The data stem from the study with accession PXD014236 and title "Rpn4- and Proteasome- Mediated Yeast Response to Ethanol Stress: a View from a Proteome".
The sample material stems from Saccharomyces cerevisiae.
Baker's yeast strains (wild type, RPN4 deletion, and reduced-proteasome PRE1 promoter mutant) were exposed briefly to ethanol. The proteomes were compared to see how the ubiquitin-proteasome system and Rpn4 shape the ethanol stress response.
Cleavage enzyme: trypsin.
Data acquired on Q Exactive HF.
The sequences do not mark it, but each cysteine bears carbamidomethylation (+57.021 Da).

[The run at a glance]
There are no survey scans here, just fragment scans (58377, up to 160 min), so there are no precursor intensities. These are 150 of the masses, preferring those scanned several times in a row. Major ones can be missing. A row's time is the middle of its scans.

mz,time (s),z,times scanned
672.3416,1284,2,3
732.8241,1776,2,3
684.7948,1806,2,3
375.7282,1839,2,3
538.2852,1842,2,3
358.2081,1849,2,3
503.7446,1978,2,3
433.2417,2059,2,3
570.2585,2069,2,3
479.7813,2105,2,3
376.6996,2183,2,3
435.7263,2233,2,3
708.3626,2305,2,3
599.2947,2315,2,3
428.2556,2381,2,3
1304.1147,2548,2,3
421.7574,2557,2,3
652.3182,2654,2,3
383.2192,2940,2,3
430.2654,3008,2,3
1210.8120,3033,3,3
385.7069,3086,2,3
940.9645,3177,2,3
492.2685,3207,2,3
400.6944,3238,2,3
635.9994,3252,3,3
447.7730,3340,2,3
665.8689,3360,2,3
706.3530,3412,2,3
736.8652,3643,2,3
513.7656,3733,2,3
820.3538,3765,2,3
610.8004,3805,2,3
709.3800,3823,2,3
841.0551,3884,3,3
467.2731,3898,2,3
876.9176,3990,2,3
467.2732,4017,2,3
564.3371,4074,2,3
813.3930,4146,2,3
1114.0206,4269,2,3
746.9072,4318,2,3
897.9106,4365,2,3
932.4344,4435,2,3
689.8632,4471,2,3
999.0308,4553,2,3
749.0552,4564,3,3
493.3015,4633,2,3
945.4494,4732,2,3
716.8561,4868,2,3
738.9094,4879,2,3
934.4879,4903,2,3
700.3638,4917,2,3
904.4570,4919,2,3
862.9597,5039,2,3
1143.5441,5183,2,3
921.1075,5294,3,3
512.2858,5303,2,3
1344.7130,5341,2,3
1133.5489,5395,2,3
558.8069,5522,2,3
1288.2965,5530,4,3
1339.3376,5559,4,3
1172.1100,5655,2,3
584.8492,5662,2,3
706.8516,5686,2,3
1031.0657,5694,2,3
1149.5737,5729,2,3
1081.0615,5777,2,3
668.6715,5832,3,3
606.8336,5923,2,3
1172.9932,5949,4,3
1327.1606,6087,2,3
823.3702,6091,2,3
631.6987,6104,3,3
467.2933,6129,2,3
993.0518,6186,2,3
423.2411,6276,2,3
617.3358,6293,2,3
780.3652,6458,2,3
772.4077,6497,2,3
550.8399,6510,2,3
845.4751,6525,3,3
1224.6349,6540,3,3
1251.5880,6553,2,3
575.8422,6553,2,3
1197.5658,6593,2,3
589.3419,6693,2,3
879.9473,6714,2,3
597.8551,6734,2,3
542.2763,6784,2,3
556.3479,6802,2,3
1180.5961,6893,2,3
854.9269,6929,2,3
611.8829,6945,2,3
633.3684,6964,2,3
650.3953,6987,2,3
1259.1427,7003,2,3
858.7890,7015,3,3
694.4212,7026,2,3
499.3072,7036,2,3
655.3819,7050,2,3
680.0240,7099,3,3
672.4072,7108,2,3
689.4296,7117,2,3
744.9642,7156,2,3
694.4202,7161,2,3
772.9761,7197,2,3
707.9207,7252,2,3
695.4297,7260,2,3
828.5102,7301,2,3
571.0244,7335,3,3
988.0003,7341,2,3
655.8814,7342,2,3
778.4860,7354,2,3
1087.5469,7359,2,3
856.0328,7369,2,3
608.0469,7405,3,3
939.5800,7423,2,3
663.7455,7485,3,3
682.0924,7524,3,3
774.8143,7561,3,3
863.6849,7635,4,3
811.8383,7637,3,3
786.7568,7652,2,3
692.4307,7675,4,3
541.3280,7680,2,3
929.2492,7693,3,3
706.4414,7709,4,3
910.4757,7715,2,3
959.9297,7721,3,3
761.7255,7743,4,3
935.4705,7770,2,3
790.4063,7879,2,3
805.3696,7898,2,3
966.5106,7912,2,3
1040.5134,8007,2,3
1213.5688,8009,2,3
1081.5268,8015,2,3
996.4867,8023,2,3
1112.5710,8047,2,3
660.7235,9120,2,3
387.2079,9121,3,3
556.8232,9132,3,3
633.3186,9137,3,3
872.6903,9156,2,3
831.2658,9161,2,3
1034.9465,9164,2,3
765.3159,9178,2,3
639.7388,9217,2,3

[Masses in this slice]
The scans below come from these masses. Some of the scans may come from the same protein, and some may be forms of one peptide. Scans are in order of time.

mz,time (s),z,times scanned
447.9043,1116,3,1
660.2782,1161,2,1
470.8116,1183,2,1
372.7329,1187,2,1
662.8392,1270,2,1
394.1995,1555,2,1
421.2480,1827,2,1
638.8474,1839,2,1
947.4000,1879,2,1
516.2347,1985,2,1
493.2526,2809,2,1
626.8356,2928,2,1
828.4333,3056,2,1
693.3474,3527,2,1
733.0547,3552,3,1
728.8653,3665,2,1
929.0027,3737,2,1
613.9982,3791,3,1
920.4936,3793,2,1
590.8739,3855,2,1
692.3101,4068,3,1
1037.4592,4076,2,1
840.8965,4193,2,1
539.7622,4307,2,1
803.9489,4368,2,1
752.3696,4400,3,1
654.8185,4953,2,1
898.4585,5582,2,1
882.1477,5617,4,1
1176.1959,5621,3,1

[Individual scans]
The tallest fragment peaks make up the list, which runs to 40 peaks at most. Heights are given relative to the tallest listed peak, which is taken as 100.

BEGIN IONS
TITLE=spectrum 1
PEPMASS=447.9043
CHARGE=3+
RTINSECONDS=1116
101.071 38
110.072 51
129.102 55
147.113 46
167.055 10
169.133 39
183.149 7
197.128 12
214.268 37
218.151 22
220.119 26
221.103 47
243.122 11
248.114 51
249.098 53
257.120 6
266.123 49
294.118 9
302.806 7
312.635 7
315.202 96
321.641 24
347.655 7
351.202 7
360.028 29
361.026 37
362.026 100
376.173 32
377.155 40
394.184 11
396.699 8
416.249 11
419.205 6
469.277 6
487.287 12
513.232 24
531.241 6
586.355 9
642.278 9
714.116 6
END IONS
Proposed peptides: {"QHQHQPVATPAK": "high, 99%"}
Fragment assignments: 147.113 [y1 +K], 218.151 [y2 +A], 315.202 [y3 +P], 416.249 [y4 +T], 487.287 [y5 +A], 586.355 [y6 +V], 266.123 [b2 +QH], 394.184 [b3 +Q], 531.241 [b4 +H], 129.102 [y1-H2O], 469.277 [y5-H2O], 248.114 [b2-H2O], 249.098 [b2-NH3], 376.173 [b3-H2O], 377.155 [b3-NH3], 513.232 [b4-H2O], 257.120 [b4-H2O++], 642.278 [b5-NH3], 321.641 [b5-NH3++], 419.205 [b7-H2O++], 101.071 [a1], 169.133 [internal PV-CO], 197.128 [internal PV], 110.072 [imm(H)]

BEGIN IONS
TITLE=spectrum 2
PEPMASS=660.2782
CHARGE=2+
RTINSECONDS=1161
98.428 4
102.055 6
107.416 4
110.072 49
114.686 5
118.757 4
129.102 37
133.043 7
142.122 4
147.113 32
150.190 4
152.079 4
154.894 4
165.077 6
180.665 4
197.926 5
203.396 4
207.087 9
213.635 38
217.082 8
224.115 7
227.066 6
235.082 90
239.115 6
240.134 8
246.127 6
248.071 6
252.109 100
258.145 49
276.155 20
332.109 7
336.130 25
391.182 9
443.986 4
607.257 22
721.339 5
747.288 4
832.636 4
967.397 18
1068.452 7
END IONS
Proposed peptides: {"NHTSCISEDEK": "high, 99%"}
Fragment assignments: 147.113 [y1 +K], 276.155 [y2 +E], 391.182 [y3 +D], 607.257 [y5 +SE], 967.397 [y8 +SCI], 1068.452 [y9 +T], 252.109 [b2 +NH], 129.102 [y1-H2O], 258.145 [y2-H2O], 235.082 [b2-NH3], 336.130 [b3-NH3], 224.115 [a2], 217.082 [internal SE], 239.115 [internal HT], 248.071 [internal SC], 332.109 [internal SED], 102.055 [imm(E)], 110.072 [imm(H)], 133.043 [imm(C(cam))]

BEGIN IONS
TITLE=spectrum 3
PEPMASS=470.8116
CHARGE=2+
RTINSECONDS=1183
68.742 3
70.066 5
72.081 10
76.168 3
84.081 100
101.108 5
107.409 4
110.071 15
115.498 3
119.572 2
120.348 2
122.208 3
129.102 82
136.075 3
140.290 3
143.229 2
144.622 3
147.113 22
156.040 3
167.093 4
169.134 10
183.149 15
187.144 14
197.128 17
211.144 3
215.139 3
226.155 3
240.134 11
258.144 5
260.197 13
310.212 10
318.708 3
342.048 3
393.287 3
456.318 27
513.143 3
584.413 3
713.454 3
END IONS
Proposed peptides: {"KVEKPVIK": "high, 99%"}
Fragment assignments: 147.113 [y1 +K], 260.197 [y2 +I], 456.318 [y4 +PV], 584.413 [y5 +K], 713.454 [y6 +E], 129.102 [y1-H2O], 211.144 [b2-NH3], 101.108 [a1], 310.212 [internal PVI], 70.066 [imm(P)], 72.081 [imm(V)], 84.081 [imm(K-NH3)]

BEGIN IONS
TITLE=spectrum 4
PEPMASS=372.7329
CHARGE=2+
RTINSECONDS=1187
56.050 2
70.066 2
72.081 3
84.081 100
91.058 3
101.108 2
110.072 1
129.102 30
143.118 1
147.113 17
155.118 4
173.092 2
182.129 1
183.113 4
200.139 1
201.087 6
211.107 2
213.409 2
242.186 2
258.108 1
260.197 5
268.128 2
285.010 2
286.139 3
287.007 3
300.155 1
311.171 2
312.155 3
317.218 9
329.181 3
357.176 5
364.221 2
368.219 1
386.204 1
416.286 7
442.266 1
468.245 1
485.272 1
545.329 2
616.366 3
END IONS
Proposed peptides: {"KAEVGLK": "high, 99%"}
Fragment assignments: 147.113 [y1 +K], 260.197 [y2 +L], 317.218 [y3 +G], 416.286 [y4 +V], 545.329 [y5 +E], 616.366 [y6 +A], 200.139 [b2 +KA], 329.181 [b3 +E], 485.272 [b5 +VG], 129.102 [y1-H2O], 242.186 [y2-H2O], 182.129 [b2-H2O], 183.113 [b2-NH3], 311.171 [b3-H2O], 312.155 [b3-NH3], 468.245 [b5-NH3], 101.108 [a1], 364.221 [p-NH3++], 268.128 [internal EVG-H2O], 286.139 [internal EVG], 300.155 [internal AEV], 357.176 [internal AEVG], 72.081 [imm(V)], 84.081 [imm(K-NH3)]

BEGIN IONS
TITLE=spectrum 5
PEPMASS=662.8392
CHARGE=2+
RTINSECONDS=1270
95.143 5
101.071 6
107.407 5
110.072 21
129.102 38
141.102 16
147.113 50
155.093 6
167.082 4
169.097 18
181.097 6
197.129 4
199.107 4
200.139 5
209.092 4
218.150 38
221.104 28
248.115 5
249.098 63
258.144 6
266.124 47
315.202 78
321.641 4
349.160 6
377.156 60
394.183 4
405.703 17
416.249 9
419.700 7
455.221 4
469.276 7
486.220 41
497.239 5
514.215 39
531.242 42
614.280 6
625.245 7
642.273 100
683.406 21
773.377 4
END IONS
Relative to scan 1, this peptide measures about 17.03 Da lighter. The peaks in common include that scan's y1, y2, y3 and y4. Moved by the same mass: that scan's b2 to 249.098, b3 to 377.156, b4 to 514.215.
Proposed peptides: {"(pyro)-QHQHQPVATPAK": "high, 99%"}
Fragment assignments: 147.113 [y1 +K], 218.150 [y2 +A], 315.202 [y3 +P], 416.249 [y4 +T], 683.406 [y7 +PVA], 249.098 [b2 +(pyro)-QH], 377.156 [b3 +Q], 514.215 [b4 +H], 642.273 [b5 +Q], 419.700 [b7++ +PV], 455.221 [b8++ +A], 129.102 [y1-H2O], 200.139 [y2-H2O], 469.276 [y5-H2O], 625.245 [b5-NH3], 221.104 [a2], 349.160 [a3], 486.220 [a4], 614.280 [a5], 141.102 [internal PA-CO], 169.097 [internal PA], 181.097 [internal TP-H2O], 197.129 [internal PV], 199.107 [internal TP], 266.124 [internal HQ], 394.183 [internal QHQ], 531.242 [internal HQHQ], 101.071 [imm(Q)], 110.072 [imm(H)]

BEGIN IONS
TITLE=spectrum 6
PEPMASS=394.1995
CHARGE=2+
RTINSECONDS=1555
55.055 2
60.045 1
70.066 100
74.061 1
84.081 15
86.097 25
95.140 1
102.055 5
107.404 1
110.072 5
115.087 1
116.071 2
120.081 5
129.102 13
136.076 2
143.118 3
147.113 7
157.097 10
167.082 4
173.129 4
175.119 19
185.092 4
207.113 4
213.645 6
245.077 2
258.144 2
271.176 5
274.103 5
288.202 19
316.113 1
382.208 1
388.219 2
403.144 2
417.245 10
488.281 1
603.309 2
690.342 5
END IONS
Proposed peptides: {"PSADELR": "high, 98%"}
Fragment assignments: 175.119 [y1 +R], 288.202 [y2 +L], 417.245 [y3 +E], 603.309 [y5 +AD], 690.342 [y6 +S], 185.092 [b2 +PS], 271.176 [y2-NH3], 167.082 [b2-H2O], 157.097 [a2], 245.077 [internal DE], 274.103 [internal SAD], 316.113 [internal ADE], 403.144 [internal SADE], 60.045 [imm(S)], 70.066 [imm(P)], 86.097 [imm(L/I)], 102.055 [imm(E)]

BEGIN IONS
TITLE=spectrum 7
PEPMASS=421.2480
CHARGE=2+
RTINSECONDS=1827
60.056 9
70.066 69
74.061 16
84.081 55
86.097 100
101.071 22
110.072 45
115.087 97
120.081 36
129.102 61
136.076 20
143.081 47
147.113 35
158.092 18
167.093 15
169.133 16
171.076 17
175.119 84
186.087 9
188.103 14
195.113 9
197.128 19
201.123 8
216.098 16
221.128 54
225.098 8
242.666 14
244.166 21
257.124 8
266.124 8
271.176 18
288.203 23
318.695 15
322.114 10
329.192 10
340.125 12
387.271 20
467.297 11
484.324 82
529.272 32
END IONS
Proposed peptides: {"AANTPVLR": "high, 99%"}
Fragment assignments: 175.119 [y1 +R], 288.203 [y2 +L], 387.271 [y3 +V], 484.324 [y4 +P], 242.666 [y4++], 143.081 [b2 +AA], 257.124 [b3 +N], 158.092 [y1-NH3], 271.176 [y2-NH3], 467.297 [y4-NH3], 115.087 [a2], 169.133 [internal PV-CO], 186.087 [internal AN], 188.103 [internal NT-CO], 197.128 [internal PV], 216.098 [internal NT], 70.066 [imm(P)], 74.061 [imm(T)], 86.097 [imm(L/I)]

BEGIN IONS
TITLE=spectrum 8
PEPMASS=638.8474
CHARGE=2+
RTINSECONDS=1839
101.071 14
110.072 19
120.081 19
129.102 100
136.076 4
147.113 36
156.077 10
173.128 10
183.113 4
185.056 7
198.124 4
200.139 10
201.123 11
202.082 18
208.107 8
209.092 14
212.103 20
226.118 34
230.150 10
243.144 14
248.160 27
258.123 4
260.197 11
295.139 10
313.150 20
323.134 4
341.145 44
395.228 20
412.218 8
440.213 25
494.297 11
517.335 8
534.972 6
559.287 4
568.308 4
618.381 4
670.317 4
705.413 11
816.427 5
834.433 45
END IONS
Proposed peptides: {"ISNKPNEVFTK": "high, 99%"}
Fragment assignments: 147.113 [y1 +K], 248.160 [y2 +T], 395.228 [y3 +F], 494.297 [y4 +V], 834.433 [y7 +PNE], 201.123 [b2 +IS], 129.102 [y1-H2O], 230.150 [y2-H2O], 816.427 [y7-H2O], 183.113 [b2-H2O], 173.128 [a2], 323.134 [internal PNE-H2O], 341.145 [internal PNE], 440.213 [internal PNEV], 120.081 [imm(F)]

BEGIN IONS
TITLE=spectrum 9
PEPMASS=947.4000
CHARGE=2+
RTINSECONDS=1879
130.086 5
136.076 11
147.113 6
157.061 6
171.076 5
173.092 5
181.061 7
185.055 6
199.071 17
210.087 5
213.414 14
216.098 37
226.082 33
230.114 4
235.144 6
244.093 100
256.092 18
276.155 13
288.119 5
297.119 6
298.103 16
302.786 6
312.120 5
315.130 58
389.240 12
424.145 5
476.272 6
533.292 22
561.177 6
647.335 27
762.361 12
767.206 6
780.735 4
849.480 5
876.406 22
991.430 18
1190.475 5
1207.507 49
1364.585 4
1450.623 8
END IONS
Proposed peptides: {"NEAESGVSEDNDNGSLEK": "high, 99%"}
Fragment assignments: 147.113 [y1 +K], 276.155 [y2 +E], 389.240 [y3 +L], 476.272 [y4 +S], 533.292 [y5 +G], 647.335 [y6 +N], 762.361 [y7 +D], 876.406 [y8 +N], 991.430 [y9 +D], 1207.507 [y11 +SE], 1450.623 [y14 +SGV], 244.093 [b2 +NE], 315.130 [b3 +A], 130.086 [y1-NH3], 1190.475 [y11-NH3], 226.082 [b2-H2O], 297.119 [b3-H2O], 298.103 [b3-NH3], 216.098 [a2], 288.119 [internal AES]

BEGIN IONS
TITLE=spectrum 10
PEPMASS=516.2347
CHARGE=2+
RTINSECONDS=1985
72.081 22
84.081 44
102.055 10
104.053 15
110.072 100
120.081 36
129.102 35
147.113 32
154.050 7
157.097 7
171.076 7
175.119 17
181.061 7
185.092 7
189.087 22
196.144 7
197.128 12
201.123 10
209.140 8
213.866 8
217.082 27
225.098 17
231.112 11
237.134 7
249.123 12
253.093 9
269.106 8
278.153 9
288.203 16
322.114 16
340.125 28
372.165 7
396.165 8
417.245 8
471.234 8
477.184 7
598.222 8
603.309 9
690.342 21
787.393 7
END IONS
Relative to scan 6, the neutral mass is about 244.07 Da heavier. Recurring here: scan 6's y1, y2, y3, y5 and y6.
Proposed peptides: {"EDPSADELR": "fairly high, 95%"}
Fragment assignments: 175.119 [y1 +R], 288.203 [y2 +L], 417.245 [y3 +E], 603.309 [y5 +AD], 690.342 [y6 +S], 787.393 [y7 +P], 102.055 [a1], 217.082 [a2]

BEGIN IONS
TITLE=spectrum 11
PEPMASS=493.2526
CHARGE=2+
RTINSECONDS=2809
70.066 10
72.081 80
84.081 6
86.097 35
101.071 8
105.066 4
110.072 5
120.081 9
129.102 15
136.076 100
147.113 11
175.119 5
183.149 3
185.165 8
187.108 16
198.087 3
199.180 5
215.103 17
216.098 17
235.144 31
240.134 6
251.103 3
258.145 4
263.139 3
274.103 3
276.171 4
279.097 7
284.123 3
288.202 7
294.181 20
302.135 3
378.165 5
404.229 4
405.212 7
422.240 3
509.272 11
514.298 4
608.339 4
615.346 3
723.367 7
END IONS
Proposed peptides: {"VYDVSQFK": "high, 99%"}
Fragment assignments: 147.113 [y1 +K], 294.181 [y2 +F], 422.240 [y3 +Q], 509.272 [y4 +S], 608.339 [y5 +V], 723.367 [y6 +D], 263.139 [b2 +VY], 378.165 [b3 +D], 129.102 [y1-H2O], 276.171 [y2-H2O], 404.229 [y3-H2O], 405.212 [y3-NH3], 235.144 [a2], 187.108 [internal VS], 198.087 [internal SQ-H2O], 215.103 [internal DV], 216.098 [internal SQ], 251.103 [internal YD-CO], 279.097 [internal YD], 284.123 [internal DVS-H2O], 302.135 [internal DVS], 72.081 [imm(V)], 84.081 [imm(K-NH3)], 101.071 [imm(Q)], 120.081 [imm(F)], 136.076 [imm(Y)]

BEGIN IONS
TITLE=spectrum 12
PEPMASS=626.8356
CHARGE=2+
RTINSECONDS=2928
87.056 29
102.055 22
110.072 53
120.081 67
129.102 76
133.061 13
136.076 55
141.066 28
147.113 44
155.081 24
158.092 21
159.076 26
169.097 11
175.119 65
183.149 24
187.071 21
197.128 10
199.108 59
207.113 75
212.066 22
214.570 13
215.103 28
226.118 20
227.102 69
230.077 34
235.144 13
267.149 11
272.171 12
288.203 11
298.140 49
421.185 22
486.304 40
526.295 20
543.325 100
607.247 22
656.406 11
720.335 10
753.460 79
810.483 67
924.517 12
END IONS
Proposed peptides: {"VDNNGPLGPTLR": "high, 99%"}
Fragment assignments: 175.119 [y1 +R], 288.203 [y2 +L], 486.304 [y4 +PT], 543.325 [y5 +G], 656.406 [y6 +L], 753.460 [y7 +P], 810.483 [y8 +G], 215.103 [b2 +VD], 158.092 [y1-NH3], 526.295 [y5-NH3], 87.056 [imm(N)]

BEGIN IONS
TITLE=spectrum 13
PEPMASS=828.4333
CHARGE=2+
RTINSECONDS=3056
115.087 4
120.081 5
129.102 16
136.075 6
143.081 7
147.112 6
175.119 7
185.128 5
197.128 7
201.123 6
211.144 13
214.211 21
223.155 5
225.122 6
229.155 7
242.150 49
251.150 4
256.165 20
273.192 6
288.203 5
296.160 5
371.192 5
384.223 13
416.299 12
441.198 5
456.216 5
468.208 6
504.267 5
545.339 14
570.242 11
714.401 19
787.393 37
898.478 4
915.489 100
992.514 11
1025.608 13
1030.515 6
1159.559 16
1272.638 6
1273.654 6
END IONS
Proposed peptides: {"AALQIEDPSADELRK": "high, 99%"}
Fragment assignments: 147.112 [y1 +K], 416.299 [y3 +LR], 545.339 [y4 +E], 915.489 [y8], 1030.515 [y9 +D], 1159.559 [y10 +E], 1272.638 [y11 +I], 143.081 [b2 +AA], 256.165 [b3 +L], 384.223 [b4 +Q], 129.102 [y1-H2O], 115.087 [a2], 185.128 [internal AL], 242.150 [internal LQ], 371.192 [internal QIE]

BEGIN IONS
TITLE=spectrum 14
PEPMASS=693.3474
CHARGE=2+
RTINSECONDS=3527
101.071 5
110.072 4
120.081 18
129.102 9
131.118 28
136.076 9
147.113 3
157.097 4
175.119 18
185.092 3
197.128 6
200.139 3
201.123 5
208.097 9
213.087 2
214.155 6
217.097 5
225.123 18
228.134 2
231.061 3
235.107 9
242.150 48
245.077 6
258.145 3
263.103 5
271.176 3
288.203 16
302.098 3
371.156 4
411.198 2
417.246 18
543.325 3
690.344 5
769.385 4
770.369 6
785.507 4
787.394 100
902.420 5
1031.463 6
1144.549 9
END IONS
Relative to scan 10, the neutral mass is about 354.23 Da heavier. Recurring here: that scan's y1, y2, y3, y6 and y7.
Proposed peptides: {"LQIEDPSADELR": "high, 99%"}
Fragment assignments: 175.119 [y1 +R], 288.203 [y2 +L], 417.246 [y3 +E], 690.344 [y6 +SAD], 787.394 [y7 +P], 902.420 [y8 +D], 1031.463 [y9 +E], 1144.549 [y10 +I], 242.150 [b2 +LQ], 271.176 [y2-NH3], 769.385 [y7-H2O], 770.369 [y7-NH3], 225.123 [b2-NH3], 214.155 [a2], 157.097 [internal PS-CO], 185.092 [internal PS], 213.087 [internal DP], 245.077 [internal ED], 371.156 [internal DPSA], 101.071 [imm(Q)]

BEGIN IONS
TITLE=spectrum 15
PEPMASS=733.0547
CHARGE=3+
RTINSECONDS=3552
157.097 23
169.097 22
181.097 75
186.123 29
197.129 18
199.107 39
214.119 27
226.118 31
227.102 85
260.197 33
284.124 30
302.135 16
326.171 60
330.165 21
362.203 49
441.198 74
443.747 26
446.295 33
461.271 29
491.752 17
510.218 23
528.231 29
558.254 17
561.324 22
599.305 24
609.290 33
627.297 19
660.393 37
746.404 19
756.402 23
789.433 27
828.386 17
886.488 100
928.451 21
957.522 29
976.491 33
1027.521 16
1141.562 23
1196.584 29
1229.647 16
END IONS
Proposed peptides: {"YSVISFSSKTLNIHELSDR at M+1": "very low, 35%", "TIYTPGSTVLYRVFTVDHK": "very low, 5%"}
Fragment assignments (best match): 599.305 [y10++], 789.433 [b14++], 491.752 [b9-NH3++]

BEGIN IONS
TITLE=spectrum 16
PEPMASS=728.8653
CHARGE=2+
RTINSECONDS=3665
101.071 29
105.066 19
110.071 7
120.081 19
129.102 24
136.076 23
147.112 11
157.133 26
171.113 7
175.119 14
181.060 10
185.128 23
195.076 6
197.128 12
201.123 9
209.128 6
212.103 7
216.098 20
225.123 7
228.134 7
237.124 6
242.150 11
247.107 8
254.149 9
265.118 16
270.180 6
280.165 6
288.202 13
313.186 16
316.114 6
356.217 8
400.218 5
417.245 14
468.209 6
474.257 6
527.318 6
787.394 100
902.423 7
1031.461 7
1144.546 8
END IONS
Compared with scan 14, this peptide measures about 71.04 Da heavier. Shared peaks include that scan's y1, y2, y3, y7, y8, y9 and y10. Shifted by that mass: scan 14's b2 to 313.186 (b3 here).
Proposed peptides: {"ALQIEDPSADELR": "high, 99%"}
Fragment assignments: 175.119 [y1 +R], 288.202 [y2 +L], 417.245 [y3 +E], 787.394 [y7], 902.423 [y8 +D], 1031.461 [y9 +E], 1144.546 [y10 +I], 185.128 [b2 +AL], 313.186 [b3 +Q], 400.218 [y3-NH3], 157.133 [a2], 242.150 [internal LQ], 316.114 [internal ADE], 101.071 [imm(Q)]

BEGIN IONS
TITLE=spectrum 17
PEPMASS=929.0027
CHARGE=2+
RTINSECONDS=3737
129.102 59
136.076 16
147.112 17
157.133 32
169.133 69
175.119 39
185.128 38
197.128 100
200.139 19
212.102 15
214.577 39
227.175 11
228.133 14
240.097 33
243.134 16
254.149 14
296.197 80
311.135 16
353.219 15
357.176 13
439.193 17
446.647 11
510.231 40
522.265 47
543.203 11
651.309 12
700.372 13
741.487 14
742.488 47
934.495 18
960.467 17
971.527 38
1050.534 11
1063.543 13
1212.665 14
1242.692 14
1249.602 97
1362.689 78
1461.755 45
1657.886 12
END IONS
Proposed peptides: {"AKPVVIGEEALVESPYR": "fairly high, 90%"}
Fragment assignments: 175.119 [y1 +R], 522.265 [y4 +SPY], 651.309 [y5 +E], 934.495 [y8 +ALV], 1063.543 [y9 +E], 1249.602 [y11 +GE], 1362.689 [y12 +I], 1461.755 [y13 +V], 1657.886 [y15 +PV], 200.139 [b2 +AK], 296.197 [internal PVV], 136.076 [imm(Y)]

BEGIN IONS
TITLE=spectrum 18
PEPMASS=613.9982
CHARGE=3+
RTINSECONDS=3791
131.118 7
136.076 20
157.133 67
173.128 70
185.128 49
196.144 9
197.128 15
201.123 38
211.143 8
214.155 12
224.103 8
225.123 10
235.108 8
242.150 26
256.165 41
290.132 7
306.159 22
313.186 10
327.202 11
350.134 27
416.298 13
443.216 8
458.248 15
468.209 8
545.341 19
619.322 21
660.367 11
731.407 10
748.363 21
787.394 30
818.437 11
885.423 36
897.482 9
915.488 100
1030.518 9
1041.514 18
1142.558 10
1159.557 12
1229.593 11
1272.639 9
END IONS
Against scan 13, the neutral mass is about 184.12 Da heavier. The peaks in common include that scan's y3, y4, y8, y9, y10 and y11. Moved by the same mass: that scan's b2 to 327.202 (b4 here).
Proposed peptides: {"ALAALQIEDPSADELRK": "high, 99%"}
Fragment assignments: 416.298 [y3 +LRK], 545.341 [y4 +E], 660.367 [y5 +D], 731.407 [y6 +A], 818.437 [y7 +S], 915.488 [y8 +P], 458.248 [y8++], 1030.518 [y9 +D], 1159.557 [y10 +E], 1272.639 [y11 +I], 185.128 [b2 +AL], 256.165 [b3 +A], 327.202 [b4 +A], 897.482 [y8-H2O], 157.133 [a2], 214.155 [internal LQ-CO], 242.150 [internal LQ], 313.186 [internal ALQ]

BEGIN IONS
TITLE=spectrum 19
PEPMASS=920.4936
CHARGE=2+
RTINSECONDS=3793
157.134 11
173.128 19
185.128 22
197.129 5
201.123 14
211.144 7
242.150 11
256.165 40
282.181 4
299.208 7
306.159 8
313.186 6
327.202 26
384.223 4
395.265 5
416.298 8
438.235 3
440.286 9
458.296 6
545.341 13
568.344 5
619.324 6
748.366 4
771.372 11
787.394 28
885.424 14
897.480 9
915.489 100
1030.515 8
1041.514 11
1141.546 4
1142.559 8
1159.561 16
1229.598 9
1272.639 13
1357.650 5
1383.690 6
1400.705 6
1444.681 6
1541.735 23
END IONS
Same neutral mass as scan 18, at another charge and at about the same time. Recurring here: that scan's b3, b4, y3, y4, y8, y9, y10 and y11.
Proposed peptides: {"ALAALQIEDPSADELRK": "high, 99%"}
Fragment assignments: 416.298 [y3 +LRK], 545.341 [y4 +E], 915.489 [y8], 1030.515 [y9 +D], 1159.561 [y10 +E], 1272.639 [y11 +I], 1400.705 [y12 +Q], 185.128 [b2 +AL], 256.165 [b3 +A], 327.202 [b4 +A], 440.286 [b5 +L], 568.344 [b6 +Q], 897.480 [y8-H2O], 1141.546 [y10-H2O], 157.134 [a2], 299.208 [a4], 242.150 [internal LQ], 313.186 [internal ALQ], 384.223 [internal AALQ]

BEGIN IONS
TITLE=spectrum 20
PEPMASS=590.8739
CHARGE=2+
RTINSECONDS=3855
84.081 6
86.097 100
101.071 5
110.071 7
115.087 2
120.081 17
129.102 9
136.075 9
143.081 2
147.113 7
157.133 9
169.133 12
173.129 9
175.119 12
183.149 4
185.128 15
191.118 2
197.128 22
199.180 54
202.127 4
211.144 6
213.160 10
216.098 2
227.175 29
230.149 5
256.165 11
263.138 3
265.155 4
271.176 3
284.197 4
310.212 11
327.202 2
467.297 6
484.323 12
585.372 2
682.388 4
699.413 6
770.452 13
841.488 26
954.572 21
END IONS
Proposed peptides: {"IIIAANTPVLR": "high, 99%"}
Fragment assignments: 175.119 [y1 +R], 484.323 [y4 +PVL], 585.372 [y5 +T], 699.413 [y6 +N], 770.452 [y7 +A], 841.488 [y8 +A], 954.572 [y9 +I], 227.175 [b2 +II], 271.176 [y2-NH3], 467.297 [y4-NH3], 682.388 [y6-NH3], 199.180 [a2], 115.087 [internal AA-CO], 143.081 [internal AA], 157.133 [internal IA-CO], 169.133 [internal PV-CO], 185.128 [internal IA], 197.128 [internal PV], 213.160 [internal VL], 216.098 [internal NT], 256.165 [internal IAA], 310.212 [internal PVL], 86.097 [imm(L/I)]

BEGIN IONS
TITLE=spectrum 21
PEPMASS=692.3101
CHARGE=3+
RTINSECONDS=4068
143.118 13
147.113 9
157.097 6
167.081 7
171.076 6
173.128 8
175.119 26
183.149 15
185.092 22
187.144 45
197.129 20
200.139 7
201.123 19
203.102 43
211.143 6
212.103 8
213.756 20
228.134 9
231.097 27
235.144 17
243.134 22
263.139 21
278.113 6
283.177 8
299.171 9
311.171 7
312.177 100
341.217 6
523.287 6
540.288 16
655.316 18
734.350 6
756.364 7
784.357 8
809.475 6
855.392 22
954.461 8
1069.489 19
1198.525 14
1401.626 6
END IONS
Proposed peptides: {"TEGGSTETLEDVAEDIDHR at M+1": "high, 99%"}
Fragment assignments: 175.119 [y1 +R], 312.177 [y2 +H], 540.288 [y4 +ID], 655.316 [y5 +D], 784.357 [y6 +E], 855.392 [y7 +A], 954.461 [y8 +V], 1069.489 [y9 +D], 1198.525 [y10 +E], 231.097 [b2 +TE], 203.102 [a2], 243.134 [internal LE]

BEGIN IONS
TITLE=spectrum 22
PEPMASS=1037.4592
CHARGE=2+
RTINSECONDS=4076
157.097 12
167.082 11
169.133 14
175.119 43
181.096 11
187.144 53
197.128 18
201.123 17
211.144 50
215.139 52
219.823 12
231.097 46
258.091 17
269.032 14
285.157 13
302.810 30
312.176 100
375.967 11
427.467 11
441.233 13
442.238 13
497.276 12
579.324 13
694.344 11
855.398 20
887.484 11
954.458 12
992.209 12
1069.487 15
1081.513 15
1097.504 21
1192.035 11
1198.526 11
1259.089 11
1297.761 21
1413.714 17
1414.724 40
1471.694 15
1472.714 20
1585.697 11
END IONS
Proposed peptides: {"TEGGSTETLEDVAEDIDHR": "fairly high, 90%"}
Fragment assignments: 175.119 [y1 +R], 312.176 [y2 +H], 855.398 [y7], 954.458 [y8 +V], 1069.487 [y9 +D], 1198.526 [y10 +E], 231.097 [b2 +TE]

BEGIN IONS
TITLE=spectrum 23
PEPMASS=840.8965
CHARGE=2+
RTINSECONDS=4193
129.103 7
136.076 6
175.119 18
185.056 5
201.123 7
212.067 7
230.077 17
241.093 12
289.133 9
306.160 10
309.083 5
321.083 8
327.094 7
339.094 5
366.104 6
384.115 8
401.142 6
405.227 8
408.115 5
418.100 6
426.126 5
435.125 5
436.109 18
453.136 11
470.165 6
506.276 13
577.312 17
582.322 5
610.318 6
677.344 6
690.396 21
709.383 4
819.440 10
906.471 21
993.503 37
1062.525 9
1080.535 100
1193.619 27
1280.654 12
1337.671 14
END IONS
Proposed peptides: {"DNNGSISSSELATVMR": "high, 99%"}
Fragment assignments: 175.119 [y1 +R], 306.160 [y2 +M], 405.227 [y3 +V], 506.276 [y4 +T], 577.312 [y5 +A], 690.396 [y6 +L], 819.440 [y7 +E], 906.471 [y8 +S], 993.503 [y9 +S], 1080.535 [y10 +S], 1193.619 [y11 +I], 1280.654 [y12 +S], 1337.671 [y13 +G], 230.077 [b2 +DN], 401.142 [b4 +NG], 289.133 [y2-NH3], 1062.525 [y10-H2O], 212.067 [b2-H2O], 327.094 [b3-NH3], 384.115 [b4-NH3], 470.165 [b5-H2O], 201.123 [internal SI]

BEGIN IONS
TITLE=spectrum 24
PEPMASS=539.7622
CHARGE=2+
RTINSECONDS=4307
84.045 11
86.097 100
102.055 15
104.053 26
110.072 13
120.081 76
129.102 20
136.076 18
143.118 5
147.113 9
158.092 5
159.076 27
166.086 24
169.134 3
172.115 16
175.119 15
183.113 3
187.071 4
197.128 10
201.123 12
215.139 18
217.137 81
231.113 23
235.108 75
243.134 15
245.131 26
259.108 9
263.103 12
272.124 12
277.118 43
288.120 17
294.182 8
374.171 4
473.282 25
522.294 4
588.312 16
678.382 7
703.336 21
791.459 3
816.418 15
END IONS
Proposed peptides: {"DFIDDLNAR": "high, 99%"}
Fragment assignments: 175.119 [y1 +R], 473.282 [y4 +LNA], 588.312 [y5 +D], 703.336 [y6 +D], 816.418 [y7 +I], 263.103 [b2 +DF], 158.092 [y1-NH3], 235.108 [a2], 86.097 [imm(L/I)], 120.081 [imm(F)]

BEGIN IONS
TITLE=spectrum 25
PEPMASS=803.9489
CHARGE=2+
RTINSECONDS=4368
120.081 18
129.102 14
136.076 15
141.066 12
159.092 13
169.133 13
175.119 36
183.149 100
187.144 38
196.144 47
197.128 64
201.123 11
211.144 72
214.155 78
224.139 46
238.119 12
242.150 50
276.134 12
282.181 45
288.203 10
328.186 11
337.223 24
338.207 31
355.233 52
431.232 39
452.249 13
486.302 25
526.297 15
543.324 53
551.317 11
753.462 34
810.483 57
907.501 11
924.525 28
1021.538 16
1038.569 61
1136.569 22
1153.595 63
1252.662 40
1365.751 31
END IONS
Relative to scan 12, this peptide measures about 354.23 Da heavier. Recurring here: that scan's y1, y2, y4, y5, y7 and y8.
Proposed peptides: {"QLLVDNNGPLGPTLR": "high, 99%"}
Fragment assignments: 175.119 [y1 +R], 288.203 [y2 +L], 486.302 [y4 +PT], 543.324 [y5 +G], 753.462 [y7 +PL], 810.483 [y8 +G], 924.525 [y9 +N], 1038.569 [y10 +N], 1153.595 [y11 +D], 1252.662 [y12 +V], 1365.751 [y13 +L], 242.150 [b2 +QL], 355.233 [b3 +L], 526.297 [y5-NH3], 907.501 [y9-NH3], 1021.538 [y10-NH3], 1136.569 [y11-NH3], 224.139 [b2-H2O], 337.223 [b3-H2O], 338.207 [b3-NH3], 551.317 [b5-H2O], 214.155 [a2], 183.149 [internal PL-CO], 211.144 [internal PL], 328.186 [internal LVD]

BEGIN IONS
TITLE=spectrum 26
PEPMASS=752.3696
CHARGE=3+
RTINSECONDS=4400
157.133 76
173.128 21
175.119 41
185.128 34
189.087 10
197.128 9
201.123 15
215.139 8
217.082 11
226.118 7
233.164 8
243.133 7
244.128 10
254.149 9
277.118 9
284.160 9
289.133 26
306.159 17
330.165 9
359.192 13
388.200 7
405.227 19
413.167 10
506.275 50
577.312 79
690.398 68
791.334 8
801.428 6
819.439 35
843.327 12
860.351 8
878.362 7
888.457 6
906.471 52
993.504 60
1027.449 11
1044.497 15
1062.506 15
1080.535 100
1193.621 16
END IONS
Relative to scan 23, this peptide measures about 574.31 Da heavier. Recurring here: that scan's y4, y5, y6, y7, y8, y9, y10 and y11.
Proposed peptides: {"ALFDKDNNGSISSSELATVMR": "high, 99%"}
Fragment assignments: 175.119 [y1 +R], 306.159 [y2 +M], 405.227 [y3 +V], 506.275 [y4 +T], 577.312 [y5 +A], 690.398 [y6 +L], 819.439 [y7 +E], 906.471 [y8 +S], 993.504 [y9 +S], 1080.535 [y10 +S], 1193.621 [y11 +I], 185.128 [b2 +AL], 289.133 [y2-NH3], 388.200 [y3-NH3], 801.428 [y7-H2O], 888.457 [y8-H2O], 157.133 [a2], 173.128 [internal SI-CO], 189.087 [internal SE-CO], 201.123 [internal SI], 215.139 [internal EL-CO], 217.082 [internal SE], 243.133 [internal EL], 244.128 [internal DK], 330.165 [internal SEL]

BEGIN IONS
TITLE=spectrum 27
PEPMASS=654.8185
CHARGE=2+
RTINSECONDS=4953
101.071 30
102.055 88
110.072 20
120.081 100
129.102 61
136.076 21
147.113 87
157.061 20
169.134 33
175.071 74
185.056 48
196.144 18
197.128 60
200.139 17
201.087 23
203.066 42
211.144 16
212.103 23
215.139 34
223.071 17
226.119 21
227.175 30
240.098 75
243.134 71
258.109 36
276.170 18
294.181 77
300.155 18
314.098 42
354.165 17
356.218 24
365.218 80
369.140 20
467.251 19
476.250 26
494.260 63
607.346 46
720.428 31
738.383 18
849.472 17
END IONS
Proposed peptides: {"DSEQELLEAFK": "high, 99%"}
Fragment assignments: 147.113 [y1 +K], 294.181 [y2 +F], 365.218 [y3 +A], 494.260 [y4 +E], 607.346 [y5 +L], 720.428 [y6 +L], 849.472 [y7 +E], 203.066 [b2 +DS], 129.102 [y1-H2O], 276.170 [y2-H2O], 476.250 [y4-H2O], 185.056 [b2-H2O], 314.098 [b3-H2O], 175.071 [a2], 201.087 [internal EA], 215.139 [internal EL-CO], 227.175 [internal LL], 240.098 [internal EQ-H2O], 243.134 [internal EL], 258.109 [internal EQ], 356.218 [internal ELL], 101.071 [imm(Q)], 102.055 [imm(E)], 120.081 [imm(F)]

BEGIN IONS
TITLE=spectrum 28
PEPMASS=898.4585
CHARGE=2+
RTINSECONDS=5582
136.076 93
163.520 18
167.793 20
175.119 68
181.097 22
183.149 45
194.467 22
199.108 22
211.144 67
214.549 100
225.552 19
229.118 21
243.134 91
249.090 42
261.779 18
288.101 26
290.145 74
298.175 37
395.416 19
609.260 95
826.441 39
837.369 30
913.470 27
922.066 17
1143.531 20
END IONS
Proposed peptides: unknown

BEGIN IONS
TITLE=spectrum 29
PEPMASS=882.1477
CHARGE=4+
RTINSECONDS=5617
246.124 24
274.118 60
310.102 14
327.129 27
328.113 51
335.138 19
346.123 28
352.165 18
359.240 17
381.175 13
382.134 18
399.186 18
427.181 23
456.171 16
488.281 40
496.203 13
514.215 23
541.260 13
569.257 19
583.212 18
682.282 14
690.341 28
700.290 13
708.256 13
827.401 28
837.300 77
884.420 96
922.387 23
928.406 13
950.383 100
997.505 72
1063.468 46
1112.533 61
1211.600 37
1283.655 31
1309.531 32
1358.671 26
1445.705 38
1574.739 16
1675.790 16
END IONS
Proposed peptides: {"DEHPGGDEIIMDLGGQDATESFVDIGHSDEALR": "high, 99%"}
Fragment assignments: 359.240 [y3 +ALR], 488.281 [y4 +E], 690.341 [y6 +SD], 827.401 [y7 +H], 884.420 [y8 +G], 997.505 [y9 +I], 1112.533 [y10 +D], 1211.600 [y11 +V], 1358.671 [y12 +F], 1445.705 [y13 +S], 1574.739 [y14 +E], 1675.790 [y15 +T], 382.134 [b3 +DEH], 708.256 [b7], 837.300 [b8 +E], 950.383 [b9 +I], 1063.468 [b10 +I], 1309.531 [b12 +MD], 922.387 [a9], 327.129 [internal PGGD], 456.171 [internal PGGDE], 569.257 [internal PGGDEI]

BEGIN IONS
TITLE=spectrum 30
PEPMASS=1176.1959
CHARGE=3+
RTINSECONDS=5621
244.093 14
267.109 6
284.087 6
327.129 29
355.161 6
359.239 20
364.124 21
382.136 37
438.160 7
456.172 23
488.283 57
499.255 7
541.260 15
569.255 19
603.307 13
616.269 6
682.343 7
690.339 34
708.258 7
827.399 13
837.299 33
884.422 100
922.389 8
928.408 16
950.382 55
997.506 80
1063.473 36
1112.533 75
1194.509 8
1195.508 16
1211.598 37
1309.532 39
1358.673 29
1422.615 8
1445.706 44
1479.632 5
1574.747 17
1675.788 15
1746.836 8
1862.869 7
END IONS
Proposed peptides: {"DEHPGGDEIIMDLGGQDATESFVDIGHSDEALR at M+1": "high, 99%"}
Fragment assignments: 359.239 [y3 +ALR], 488.283 [y4 +E], 603.307 [y5 +D], 690.339 [y6 +S], 827.399 [y7 +H], 884.422 [y8 +G], 997.506 [y9 +I], 499.255 [y9++], 1112.533 [y10 +D], 1211.598 [y11 +V], 1358.673 [y12 +F], 1445.706 [y13 +S], 1574.747 [y14 +E], 1675.788 [y15 +T], 1746.836 [y16 +A], 382.136 [b3 +DEH], 708.258 [b7], 837.299 [b8 +E], 950.382 [b9 +I], 1063.473 [b10 +I], 1194.509 [b11 +M], 1309.532 [b12 +D], 1422.615 [b13 +L], 1479.632 [b14 +G], 364.124 [b3-H2O], 922.389 [a9], 244.093 [internal QD], 267.109 [internal EH], 327.129 [internal PGGD], 456.172 [internal PGGDE], 569.255 [internal PGGDEI], 1195.508 [b11 isotope]

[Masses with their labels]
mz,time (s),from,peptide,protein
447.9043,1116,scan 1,QHQHQPVATPAK,YCR087C-A
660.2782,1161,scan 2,NHTSCISEDEK,YCR087C-A
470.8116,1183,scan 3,KVEKPVIK,YCR087C-A
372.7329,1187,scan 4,KAEVGLK,SSB2 (or a close relative)
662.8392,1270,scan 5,(pyro)-QHQHQPVATPAK,YCR087C-A
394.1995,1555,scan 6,PSADELR,SSB2 (or a close relative)
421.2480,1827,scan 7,AANTPVLR,RPL30
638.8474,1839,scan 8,ISNKPNEVFTK,AIM9
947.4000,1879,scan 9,NEAESGVSEDNDNGSLEK,PEX30
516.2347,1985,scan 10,EDPSADELR,SSB2 (or a close relative)
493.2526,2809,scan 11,VYDVSQFK,CYB5
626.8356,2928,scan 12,VDNNGPLGPTLR,EMP47
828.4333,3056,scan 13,AALQIEDPSADELRK,SSB2 (or a close relative)
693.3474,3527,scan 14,LQIEDPSADELR,SSB2 (or a close relative)
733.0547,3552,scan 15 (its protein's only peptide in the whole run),YSVISFSSKTLNIHELSDR at M+1 (only a guess),"DPL1, if the peptide is right (rests on one peptide)"
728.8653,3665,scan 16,ALQIEDPSADELR,SSB2 (or a close relative)
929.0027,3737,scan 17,AKPVVIGEEALVESPYR,UTP25
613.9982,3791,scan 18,ALAALQIEDPSADELRK,SSB2 (or a close relative)
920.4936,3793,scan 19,ALAALQIEDPSADELRK,SSB2 (or a close relative)
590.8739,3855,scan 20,IIIAANTPVLR,RPL30
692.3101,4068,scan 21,TEGGSTETLEDVAEDIDHR at M+1,UTP25
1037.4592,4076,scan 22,TEGGSTETLEDVAEDIDHR,UTP25
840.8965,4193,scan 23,DNNGSISSSELATVMR,CMD1
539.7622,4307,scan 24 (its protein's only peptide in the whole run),DFIDDLNAR,YDR391C (rests on one peptide)
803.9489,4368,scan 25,QLLVDNNGPLGPTLR,EMP47
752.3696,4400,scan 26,ALFDKDNNGSISSSELATVMR,CMD1
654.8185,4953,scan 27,DSEQELLEAFK,CMD1
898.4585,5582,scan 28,no label,-
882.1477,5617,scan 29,DEHPGGDEIIMDLGGQDATESFVDIGHSDEALR,CYB5
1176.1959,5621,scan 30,DEHPGGDEIIMDLGGQDATESFVDIGHSDEALR at M+1,CYB5

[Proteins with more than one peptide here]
- Scans 1, 2, 3 and 5: 3 peptides of UPF0743 protein YCR087C-A (YCR087C-A, P37263). These scans cover residues 47-57 and 81-100 of its 153 residues.
- Scans 4, 6, 10, 13, 14, 16, 18 and 19: 7 peptides of Ribosome-associated molecular chaperone SSB2 (SSB2, P40150). These scans cover residues 581-603 of its 613 residues. Each could also come from a close relative.
- Scans 7 and 20: 2 peptides of Large ribosomal subunit protein eL30 (RPL30, P14120). These scans cover residues 42-52 of its 105 residues.
- Scans 11, 29 and 30: 2 peptides of Cytochrome b5 (CYB5, P40312). These scans cover residues 27-67 of its 120 residues.
- Scans 12 and 25: 2 peptides of Protein EMP47 (EMP47, P43555). These scans cover residues 142-156 of its 445 residues.
- Scans 17, 21 and 22: 2 peptides of U3 small nucleolar RNA-associated protein 25 (UTP25, P40498). These scans cover residues 34-52 and 204-220 of its 721 residues.
- Scans 23, 26 and 27: 3 peptides of Calmodulin (CMD1, P06787). These scans cover residues 18-38 and 81-91 of its 147 residues.